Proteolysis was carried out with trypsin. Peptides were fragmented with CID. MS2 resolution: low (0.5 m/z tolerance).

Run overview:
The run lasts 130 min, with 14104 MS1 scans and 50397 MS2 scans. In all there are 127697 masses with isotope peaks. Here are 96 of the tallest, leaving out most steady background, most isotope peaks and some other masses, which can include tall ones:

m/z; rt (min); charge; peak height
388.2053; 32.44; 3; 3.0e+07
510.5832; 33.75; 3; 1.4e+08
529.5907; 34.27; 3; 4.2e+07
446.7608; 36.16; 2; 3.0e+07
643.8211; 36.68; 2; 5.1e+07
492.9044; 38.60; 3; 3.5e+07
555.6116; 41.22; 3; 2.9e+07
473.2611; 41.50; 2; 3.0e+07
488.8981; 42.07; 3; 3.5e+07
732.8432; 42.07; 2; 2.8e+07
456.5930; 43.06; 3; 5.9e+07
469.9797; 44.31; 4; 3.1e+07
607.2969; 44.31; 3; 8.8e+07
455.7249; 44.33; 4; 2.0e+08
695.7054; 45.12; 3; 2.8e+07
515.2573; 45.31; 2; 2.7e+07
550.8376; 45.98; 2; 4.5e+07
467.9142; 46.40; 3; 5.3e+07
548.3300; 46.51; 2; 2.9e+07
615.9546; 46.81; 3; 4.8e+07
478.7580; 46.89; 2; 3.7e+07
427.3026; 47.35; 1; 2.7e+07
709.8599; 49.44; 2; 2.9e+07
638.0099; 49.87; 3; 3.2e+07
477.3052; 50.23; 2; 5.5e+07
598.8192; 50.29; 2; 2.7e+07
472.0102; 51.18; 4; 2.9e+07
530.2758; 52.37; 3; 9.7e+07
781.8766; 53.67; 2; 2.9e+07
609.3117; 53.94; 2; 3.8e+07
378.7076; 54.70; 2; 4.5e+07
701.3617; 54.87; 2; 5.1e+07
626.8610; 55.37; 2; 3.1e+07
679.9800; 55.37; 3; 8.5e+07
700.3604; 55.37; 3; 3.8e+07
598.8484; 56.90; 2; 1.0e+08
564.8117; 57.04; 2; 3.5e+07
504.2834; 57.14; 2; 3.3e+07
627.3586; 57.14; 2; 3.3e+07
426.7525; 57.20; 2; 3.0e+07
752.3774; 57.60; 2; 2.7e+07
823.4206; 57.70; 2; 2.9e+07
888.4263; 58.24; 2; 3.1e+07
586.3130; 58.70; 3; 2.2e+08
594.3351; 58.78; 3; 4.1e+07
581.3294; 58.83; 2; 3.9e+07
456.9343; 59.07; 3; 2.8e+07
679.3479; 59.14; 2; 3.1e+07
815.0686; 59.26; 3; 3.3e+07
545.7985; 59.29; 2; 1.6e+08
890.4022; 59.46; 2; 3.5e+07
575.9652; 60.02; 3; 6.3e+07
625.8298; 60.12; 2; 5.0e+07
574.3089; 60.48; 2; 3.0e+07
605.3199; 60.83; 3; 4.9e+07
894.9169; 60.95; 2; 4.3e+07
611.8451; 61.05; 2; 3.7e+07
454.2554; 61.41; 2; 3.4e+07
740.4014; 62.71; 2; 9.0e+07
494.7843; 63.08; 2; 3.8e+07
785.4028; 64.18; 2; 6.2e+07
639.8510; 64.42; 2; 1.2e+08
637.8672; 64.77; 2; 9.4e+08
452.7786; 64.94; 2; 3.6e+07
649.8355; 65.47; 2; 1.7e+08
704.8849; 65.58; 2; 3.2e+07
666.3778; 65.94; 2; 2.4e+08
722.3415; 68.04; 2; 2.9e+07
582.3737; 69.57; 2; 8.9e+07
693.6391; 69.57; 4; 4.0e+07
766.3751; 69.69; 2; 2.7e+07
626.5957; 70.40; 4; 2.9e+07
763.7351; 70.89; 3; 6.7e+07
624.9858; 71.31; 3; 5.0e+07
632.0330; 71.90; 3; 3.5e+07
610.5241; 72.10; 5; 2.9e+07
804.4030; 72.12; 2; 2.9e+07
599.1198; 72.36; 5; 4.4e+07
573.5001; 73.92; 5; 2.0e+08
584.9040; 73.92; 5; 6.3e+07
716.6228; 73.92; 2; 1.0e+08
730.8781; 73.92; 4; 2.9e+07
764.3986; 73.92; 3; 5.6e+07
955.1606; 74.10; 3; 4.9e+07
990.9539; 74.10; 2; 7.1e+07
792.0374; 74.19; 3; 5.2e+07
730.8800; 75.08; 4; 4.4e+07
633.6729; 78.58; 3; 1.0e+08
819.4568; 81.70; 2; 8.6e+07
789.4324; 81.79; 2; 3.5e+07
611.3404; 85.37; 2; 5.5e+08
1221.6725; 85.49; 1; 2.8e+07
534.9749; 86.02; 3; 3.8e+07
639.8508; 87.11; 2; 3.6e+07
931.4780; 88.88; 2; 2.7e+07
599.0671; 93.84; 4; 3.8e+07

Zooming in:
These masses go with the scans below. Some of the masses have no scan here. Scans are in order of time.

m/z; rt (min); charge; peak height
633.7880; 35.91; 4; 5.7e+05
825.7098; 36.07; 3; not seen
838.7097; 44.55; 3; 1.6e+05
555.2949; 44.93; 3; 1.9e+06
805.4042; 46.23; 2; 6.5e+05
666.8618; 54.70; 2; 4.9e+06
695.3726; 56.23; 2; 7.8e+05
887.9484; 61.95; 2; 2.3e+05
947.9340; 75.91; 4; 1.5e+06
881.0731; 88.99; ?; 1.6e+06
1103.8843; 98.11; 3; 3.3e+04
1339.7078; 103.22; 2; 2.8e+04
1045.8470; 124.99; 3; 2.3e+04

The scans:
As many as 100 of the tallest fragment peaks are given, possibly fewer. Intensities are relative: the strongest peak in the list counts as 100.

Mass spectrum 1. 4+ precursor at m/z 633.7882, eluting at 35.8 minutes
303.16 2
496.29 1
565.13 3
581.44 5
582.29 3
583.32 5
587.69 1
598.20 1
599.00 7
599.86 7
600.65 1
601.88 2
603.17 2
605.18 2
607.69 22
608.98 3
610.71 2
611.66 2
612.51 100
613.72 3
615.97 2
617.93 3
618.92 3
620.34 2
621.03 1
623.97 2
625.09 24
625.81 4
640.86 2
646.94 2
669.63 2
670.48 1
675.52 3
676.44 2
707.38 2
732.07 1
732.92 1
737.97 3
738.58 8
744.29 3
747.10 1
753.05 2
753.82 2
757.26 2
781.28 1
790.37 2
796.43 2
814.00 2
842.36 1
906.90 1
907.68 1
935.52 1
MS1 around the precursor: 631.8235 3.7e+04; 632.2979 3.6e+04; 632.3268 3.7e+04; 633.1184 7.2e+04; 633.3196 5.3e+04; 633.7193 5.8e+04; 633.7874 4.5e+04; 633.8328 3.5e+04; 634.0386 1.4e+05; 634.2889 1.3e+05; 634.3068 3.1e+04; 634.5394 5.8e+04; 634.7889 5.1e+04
Sequences that fit: no confident match

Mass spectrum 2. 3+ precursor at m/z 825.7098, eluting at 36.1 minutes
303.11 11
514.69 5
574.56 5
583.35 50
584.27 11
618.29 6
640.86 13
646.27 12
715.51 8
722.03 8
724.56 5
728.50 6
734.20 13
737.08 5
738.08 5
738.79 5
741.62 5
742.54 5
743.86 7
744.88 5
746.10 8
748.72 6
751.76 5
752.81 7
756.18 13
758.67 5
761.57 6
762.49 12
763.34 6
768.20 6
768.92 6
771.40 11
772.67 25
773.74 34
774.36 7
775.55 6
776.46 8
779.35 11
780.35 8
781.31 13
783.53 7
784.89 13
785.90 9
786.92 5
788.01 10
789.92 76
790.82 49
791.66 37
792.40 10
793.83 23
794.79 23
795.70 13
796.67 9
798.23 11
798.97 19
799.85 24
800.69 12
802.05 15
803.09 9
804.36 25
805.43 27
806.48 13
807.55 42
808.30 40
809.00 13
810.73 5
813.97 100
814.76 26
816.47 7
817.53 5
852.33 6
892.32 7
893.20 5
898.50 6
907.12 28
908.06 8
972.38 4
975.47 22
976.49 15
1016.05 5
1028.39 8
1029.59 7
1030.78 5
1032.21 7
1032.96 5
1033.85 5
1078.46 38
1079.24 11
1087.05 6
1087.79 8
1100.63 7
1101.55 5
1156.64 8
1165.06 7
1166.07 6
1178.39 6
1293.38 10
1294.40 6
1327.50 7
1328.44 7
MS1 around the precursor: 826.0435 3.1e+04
Sequences that fit:
* QFHLHWGSSDDHGSEHTVDGVK (confidence 99%)
Ion assignments:
303.11  y3
618.29  y6
1028.39  y10
583.35  y11^2
640.86  y12^2
813.97  y16^2
907.12  y17^2
1032.21  y19^2
1100.63  y20^2
734.20  y20^3
724.56  b12^2
752.81  b13^2
1087.05  b19^2
776.46  y15-H2O^2
646.27  b5-NH3
975.47  y18^2 or b8-H2O

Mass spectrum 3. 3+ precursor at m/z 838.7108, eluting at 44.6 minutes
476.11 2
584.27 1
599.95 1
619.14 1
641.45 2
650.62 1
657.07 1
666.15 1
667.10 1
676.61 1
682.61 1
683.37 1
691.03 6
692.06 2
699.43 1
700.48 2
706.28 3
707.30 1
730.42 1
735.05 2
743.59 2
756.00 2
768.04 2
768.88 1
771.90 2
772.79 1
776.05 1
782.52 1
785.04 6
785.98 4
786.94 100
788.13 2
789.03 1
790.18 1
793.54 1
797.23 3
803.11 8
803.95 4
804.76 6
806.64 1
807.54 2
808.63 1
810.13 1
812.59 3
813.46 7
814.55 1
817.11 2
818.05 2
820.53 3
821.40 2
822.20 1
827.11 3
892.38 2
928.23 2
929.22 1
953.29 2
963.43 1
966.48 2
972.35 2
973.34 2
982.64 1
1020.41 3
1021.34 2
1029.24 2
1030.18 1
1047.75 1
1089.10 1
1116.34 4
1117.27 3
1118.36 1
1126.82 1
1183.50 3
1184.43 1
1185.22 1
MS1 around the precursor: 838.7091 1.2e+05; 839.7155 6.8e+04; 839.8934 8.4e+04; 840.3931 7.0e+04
Sequences that fit:
* (cam)-KTVVVNC(cam)NPETVSTDFDEC(cam)DK (confidence 50%)
* K(cam)TVVVNC(cam)NPETVSTDFDEC(cam)DK (confidence 5%)
Ion assignments, assuming the first:
813.46  y6
1116.34  y9
771.90  y13^2
814.55  y6 iso1
1117.27  y9 iso1

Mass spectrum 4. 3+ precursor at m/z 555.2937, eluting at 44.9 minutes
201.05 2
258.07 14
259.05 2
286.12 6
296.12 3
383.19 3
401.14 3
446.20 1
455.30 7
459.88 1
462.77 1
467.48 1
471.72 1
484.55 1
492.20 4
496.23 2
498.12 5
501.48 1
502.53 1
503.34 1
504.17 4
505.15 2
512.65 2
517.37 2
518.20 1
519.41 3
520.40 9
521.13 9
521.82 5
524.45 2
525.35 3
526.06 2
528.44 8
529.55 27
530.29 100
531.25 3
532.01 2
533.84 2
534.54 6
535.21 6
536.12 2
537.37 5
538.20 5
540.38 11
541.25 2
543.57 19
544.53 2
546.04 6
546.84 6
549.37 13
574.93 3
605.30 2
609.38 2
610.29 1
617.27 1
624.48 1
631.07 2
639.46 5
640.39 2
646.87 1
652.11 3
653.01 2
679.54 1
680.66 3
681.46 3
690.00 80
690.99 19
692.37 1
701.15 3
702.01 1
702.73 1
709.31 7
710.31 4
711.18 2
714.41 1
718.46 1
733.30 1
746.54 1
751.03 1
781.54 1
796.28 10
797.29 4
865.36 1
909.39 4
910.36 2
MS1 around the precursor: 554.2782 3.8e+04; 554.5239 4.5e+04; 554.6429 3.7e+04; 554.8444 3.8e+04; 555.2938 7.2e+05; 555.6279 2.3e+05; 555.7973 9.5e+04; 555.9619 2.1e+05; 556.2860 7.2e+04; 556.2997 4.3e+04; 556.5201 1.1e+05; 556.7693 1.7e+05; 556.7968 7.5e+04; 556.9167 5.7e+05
Sequences that fit:
* (cam)-DLTEDHSSLLLHVK (confidence 70%)
* D(cam)LTEDHSSLLLHVK (confidence 20%)
Ion assignments, assuming the first:
383.19  y3
496.23  y4
574.93  y10^2
639.46  y11^2
690.00  y12^2
286.12  b2
528.44  b9^2
258.07  a2
549.37  precursor-H2O^3

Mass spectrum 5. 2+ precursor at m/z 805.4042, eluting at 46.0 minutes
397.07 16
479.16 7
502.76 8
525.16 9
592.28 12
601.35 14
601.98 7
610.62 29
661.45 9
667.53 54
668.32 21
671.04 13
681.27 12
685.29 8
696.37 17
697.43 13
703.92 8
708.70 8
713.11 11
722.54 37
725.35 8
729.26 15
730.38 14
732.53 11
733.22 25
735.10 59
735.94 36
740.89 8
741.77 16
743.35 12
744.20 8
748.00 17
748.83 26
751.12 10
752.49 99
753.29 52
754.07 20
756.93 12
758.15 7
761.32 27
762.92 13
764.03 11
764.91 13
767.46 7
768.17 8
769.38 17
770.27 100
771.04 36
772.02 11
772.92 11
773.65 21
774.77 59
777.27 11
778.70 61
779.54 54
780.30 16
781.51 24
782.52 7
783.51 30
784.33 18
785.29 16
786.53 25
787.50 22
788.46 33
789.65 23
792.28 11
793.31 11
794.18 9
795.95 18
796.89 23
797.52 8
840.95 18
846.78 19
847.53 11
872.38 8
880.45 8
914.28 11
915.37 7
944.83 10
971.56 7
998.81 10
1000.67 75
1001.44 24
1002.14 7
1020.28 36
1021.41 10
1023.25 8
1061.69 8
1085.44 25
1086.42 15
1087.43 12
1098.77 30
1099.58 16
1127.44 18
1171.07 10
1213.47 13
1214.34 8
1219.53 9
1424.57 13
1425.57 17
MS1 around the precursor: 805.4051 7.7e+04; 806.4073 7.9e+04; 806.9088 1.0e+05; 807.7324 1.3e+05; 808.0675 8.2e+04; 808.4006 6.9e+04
Sequences that fit: unidentified

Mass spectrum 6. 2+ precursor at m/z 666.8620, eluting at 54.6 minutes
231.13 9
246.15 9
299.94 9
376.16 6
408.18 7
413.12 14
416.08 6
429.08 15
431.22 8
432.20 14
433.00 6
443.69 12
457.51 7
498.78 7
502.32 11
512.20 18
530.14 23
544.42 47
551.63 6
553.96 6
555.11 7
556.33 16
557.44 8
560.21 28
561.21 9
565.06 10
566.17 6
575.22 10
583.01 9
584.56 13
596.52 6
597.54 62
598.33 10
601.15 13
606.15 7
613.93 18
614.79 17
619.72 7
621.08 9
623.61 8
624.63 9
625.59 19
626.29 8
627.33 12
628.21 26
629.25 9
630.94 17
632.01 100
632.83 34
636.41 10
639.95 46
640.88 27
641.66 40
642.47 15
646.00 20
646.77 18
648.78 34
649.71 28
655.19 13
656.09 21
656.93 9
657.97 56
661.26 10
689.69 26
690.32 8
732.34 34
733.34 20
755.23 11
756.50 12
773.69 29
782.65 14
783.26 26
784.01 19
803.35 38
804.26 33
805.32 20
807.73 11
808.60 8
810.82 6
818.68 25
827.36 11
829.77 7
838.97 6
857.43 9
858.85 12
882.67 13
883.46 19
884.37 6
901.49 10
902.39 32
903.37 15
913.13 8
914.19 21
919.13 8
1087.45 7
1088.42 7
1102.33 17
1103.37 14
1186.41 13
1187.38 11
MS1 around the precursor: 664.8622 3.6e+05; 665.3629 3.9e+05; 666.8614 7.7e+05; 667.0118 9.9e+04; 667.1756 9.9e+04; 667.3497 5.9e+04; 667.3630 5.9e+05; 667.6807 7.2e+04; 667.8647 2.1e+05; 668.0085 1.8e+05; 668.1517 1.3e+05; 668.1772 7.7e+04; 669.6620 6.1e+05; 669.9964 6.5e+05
Sequences that fit:
* TESIVAATQWVK (confidence 99%)
Ion assignments:
246.15  y2
432.20  y3
560.21  y4
661.26  y5
732.34  y6
803.35  y7
902.39  y8
231.13  b2
431.22  b4
530.14  b5
601.15  b6
901.49  b9
1087.45  b10
299.94  b3-H2O
413.12  b4-H2O
512.20  b5-H2O
755.23  b8-H2O
883.46  b9-H2O
657.97  precursor-H2O^2
433.00  y3 iso1
561.21  y4 iso1
733.34  y6 iso1
903.37  y8 iso1

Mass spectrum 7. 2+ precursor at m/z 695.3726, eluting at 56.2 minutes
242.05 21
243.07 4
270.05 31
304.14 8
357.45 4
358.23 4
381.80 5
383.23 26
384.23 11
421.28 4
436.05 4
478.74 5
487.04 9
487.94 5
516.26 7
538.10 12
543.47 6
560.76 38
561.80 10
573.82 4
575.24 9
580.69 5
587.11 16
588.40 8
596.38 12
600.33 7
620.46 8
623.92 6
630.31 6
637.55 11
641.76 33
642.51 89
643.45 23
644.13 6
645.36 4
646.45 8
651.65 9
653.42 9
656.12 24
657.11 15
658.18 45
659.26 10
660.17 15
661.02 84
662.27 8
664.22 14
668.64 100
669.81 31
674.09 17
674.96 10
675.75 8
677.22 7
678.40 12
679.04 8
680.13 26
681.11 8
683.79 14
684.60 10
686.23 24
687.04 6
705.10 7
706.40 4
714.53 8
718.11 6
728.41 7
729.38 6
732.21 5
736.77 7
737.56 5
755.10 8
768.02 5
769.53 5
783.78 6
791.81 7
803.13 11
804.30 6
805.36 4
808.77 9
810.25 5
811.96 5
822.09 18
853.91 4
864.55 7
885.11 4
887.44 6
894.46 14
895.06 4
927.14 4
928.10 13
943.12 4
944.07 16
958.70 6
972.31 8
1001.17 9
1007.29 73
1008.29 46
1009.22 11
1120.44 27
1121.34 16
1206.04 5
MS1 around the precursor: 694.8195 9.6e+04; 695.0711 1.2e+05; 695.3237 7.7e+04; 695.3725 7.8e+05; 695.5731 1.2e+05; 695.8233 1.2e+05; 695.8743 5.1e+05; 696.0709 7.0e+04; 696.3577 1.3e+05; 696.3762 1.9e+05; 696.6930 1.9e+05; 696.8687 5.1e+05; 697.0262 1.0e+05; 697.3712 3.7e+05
Sequences that fit:
* (cam)-TESIVAATQWVK (confidence 40%)
Ion assignments:
661.02  y5
732.21  y6
803.13  y7
587.11  b5
658.18  b6
644.13  y5-NH3
270.05  b2-H2O
686.23  precursor-H2O^2
659.26  b6 iso1
804.30  y7 iso1

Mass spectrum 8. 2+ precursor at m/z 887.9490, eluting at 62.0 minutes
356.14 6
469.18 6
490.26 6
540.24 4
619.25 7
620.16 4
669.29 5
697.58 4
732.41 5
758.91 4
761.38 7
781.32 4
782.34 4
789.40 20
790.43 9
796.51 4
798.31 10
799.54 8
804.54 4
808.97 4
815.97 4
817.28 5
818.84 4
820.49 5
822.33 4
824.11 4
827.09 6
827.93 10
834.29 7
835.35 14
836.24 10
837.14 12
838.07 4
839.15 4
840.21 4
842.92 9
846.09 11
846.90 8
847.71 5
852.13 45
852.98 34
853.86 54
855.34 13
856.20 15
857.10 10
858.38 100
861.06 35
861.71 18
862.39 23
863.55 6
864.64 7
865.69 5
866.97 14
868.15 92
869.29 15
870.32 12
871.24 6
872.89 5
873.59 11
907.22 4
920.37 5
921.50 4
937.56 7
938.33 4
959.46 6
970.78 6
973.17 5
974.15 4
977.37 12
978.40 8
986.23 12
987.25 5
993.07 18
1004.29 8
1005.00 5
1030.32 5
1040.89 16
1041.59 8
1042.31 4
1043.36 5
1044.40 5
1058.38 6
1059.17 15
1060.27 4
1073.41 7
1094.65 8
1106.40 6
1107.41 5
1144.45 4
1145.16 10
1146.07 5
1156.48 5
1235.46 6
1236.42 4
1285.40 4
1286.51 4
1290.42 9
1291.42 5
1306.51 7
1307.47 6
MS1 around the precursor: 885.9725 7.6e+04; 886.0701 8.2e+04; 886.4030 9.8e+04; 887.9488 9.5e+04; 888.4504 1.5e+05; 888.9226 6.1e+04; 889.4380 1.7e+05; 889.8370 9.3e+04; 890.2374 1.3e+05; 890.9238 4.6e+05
Sequences that fit:
* (cam)-VAGALAEEGMGLEEITK (confidence 40%)
Ion assignments:
490.26  y4
619.25  y5
732.41  y6
789.40  y7
920.37  y8
977.37  y9
1106.40  y10
1235.46  y11
1306.51  y12
356.14  b4
469.18  b5
540.24  b6
669.29  b7
798.31  b8
855.34  b9
1043.36  b11
1156.48  b12
959.46  y9-H2O
790.43  y7 iso1
978.40  y9 iso1
1107.41  y10 iso1
1236.42  y11 iso1
1307.47  y12 iso1

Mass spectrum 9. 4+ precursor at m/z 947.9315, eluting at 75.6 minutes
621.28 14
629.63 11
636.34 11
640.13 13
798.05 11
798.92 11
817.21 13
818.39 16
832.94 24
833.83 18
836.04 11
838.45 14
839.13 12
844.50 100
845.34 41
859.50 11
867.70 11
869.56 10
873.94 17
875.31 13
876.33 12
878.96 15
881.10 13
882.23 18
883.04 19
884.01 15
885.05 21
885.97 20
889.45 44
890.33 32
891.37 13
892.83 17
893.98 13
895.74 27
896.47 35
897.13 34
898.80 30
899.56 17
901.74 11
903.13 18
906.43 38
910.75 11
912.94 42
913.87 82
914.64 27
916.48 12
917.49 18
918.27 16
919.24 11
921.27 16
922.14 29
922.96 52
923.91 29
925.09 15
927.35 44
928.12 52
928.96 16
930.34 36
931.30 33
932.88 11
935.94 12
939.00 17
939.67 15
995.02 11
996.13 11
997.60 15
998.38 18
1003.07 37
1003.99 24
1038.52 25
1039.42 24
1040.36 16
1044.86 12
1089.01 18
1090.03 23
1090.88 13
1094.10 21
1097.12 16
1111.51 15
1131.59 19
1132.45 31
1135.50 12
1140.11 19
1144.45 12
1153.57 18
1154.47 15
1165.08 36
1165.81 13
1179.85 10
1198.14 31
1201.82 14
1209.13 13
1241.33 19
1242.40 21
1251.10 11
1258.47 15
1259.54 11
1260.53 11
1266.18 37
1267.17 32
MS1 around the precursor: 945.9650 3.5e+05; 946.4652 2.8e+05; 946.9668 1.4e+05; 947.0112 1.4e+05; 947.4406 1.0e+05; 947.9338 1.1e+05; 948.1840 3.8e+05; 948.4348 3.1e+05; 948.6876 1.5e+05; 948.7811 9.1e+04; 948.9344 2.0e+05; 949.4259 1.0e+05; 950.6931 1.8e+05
Sequences that fit:
* QGWERPGWFNPQETAQVLDYDYYGAYGNQAHK (confidence 99%)
Ion assignments:
889.45  y15^2
939.00  y16^2
1003.07  y17^2
1038.52  y18^2
1089.01  y19^2
1153.57  y20^2
1266.18  y22^2
844.50  y22^3
1144.45  b9
1258.47  b10
927.35  y9-H2O
997.60  b8 or b17-H2O^2

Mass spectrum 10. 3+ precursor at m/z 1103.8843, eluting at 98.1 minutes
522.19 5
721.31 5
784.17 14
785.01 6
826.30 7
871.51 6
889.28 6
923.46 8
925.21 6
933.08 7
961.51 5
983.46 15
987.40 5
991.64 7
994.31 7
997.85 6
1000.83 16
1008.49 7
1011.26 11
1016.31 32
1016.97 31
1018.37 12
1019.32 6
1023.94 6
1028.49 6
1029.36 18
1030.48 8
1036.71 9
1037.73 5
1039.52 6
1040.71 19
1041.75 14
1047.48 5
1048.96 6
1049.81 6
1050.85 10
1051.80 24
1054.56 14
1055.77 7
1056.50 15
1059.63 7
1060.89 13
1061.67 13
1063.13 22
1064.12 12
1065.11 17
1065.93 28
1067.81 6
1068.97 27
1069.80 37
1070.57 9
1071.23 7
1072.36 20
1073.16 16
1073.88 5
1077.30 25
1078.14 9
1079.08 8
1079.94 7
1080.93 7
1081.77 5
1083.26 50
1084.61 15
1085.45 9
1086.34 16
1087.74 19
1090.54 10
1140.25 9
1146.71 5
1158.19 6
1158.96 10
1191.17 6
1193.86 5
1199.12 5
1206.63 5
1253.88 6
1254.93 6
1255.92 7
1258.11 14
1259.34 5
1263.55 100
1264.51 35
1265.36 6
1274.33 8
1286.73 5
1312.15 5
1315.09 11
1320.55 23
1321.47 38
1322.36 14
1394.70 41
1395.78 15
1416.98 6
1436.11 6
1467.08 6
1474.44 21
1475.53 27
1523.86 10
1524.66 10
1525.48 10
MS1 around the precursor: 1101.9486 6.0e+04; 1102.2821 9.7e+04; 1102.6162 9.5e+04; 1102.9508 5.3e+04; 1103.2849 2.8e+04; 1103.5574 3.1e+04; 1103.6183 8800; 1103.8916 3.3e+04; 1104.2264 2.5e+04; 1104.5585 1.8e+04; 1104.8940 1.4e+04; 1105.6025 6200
Sequences that fit:
* YVVC(cam)FDPLDGSSNIDC(cam)LVSIGTIFGIYRK at M+1 (confidence 90%)
Ion assignments:
1054.56  y9
871.51  y15^2
1072.36  y19^2
1158.19  y21^2
1320.55  y24^2
1394.70  y25^2
1474.44  y26^2
983.46  y26^3
1523.86  y27^2
1016.31  y27^3
522.19  b4
784.17  b6 or b14^2
1263.55  b23^2 or y23^2

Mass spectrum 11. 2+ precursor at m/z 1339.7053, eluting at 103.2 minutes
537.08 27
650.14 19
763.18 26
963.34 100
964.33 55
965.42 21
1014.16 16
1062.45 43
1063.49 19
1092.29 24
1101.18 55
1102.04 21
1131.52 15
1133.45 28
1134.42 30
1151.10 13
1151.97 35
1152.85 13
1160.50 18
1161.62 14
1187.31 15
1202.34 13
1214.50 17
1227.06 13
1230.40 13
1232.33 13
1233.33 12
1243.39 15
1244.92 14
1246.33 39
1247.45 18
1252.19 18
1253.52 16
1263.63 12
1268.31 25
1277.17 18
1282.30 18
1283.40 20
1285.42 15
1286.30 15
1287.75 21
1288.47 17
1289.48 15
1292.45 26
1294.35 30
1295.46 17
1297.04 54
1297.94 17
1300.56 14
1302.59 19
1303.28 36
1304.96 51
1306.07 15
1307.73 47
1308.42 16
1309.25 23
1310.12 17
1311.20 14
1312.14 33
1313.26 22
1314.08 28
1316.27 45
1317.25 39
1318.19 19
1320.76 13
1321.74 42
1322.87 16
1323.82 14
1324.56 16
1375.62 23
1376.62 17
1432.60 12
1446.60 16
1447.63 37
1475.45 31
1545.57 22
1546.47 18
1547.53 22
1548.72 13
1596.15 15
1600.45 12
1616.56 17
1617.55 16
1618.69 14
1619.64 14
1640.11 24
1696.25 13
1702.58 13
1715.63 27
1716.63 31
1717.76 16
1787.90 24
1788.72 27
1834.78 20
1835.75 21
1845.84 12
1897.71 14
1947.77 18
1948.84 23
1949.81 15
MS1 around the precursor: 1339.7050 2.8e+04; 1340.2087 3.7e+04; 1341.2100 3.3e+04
Sequences that fit:
* (cam)-VGYTPGVLTDATAELAVSLLLTTC(cam)R (confidence 75%)
Ion assignments:
537.08  y4
650.14  y5
763.18  y6
963.34  y8
1062.45  y9
1133.45  y10
1375.62  y12
1446.60  y13
1547.53  y14
1618.69  y15
1834.78  y17
1947.77  y18
1101.18  y21^2
1151.97  y22^2
1131.52  b11
1432.60  b14
1545.57  b15
1616.56  b16
1715.63  b17
1214.50  b12-H2O
1285.42  b13-H2O
964.33  y8 iso1
1063.49  y9 iso1
1286.30  b13-H2O iso1
1376.62  y12 iso1
1546.47  b15 iso1
1548.72  y14 iso1
1617.55  b16 iso1
1619.64  y15 iso1
1835.75  y17 iso1
1948.84  y18 iso1

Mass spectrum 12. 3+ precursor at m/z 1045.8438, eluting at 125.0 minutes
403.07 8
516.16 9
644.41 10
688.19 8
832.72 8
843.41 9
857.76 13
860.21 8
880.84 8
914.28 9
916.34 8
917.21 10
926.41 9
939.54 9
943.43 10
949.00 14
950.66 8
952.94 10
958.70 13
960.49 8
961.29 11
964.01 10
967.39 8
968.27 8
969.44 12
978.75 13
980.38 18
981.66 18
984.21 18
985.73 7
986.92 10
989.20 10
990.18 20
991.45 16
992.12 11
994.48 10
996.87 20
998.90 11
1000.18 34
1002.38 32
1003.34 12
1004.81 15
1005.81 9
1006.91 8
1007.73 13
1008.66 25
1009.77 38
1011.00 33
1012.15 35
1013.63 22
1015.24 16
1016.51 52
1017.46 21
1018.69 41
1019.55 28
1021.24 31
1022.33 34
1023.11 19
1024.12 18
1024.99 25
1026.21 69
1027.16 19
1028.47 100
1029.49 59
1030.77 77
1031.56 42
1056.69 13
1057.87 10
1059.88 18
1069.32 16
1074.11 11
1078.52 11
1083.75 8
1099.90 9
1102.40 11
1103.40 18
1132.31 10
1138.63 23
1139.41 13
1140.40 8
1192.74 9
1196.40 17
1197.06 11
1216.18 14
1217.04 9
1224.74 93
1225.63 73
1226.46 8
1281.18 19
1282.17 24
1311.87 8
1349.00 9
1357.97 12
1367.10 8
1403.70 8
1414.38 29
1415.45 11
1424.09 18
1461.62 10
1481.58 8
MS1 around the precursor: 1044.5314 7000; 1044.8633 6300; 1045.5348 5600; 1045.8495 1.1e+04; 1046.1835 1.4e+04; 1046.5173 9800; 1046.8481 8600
Sequences that fit: unassigned

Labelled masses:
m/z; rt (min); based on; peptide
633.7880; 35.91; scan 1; unknown
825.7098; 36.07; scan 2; QFHLHWGSSDDHGSEHTVDGVK
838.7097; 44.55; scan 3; (cam)-KTVVVNC(cam)NPETVSTDFDEC(cam)DK (only a guess)
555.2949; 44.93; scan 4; (cam)-DLTEDHSSLLLHVK (site uncertain)
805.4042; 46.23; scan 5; unknown
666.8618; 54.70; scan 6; TESIVAATQWVK
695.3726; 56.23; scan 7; (cam)-TESIVAATQWVK (only a guess)
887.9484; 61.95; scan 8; (cam)-VAGALAEEGMGLEEITK (only a guess)
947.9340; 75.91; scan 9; QGWERPGWFNPQETAQVLDYDYYGAYGNQAHK
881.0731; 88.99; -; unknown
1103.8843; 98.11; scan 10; YVVC(cam)FDPLDGSSNIDC(cam)LVSIGTIFGIYRK at M+1
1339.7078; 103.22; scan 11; (cam)-VGYTPGVLTDATAELAVSLLLTTC(cam)R (uncertain)
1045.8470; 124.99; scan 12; unknown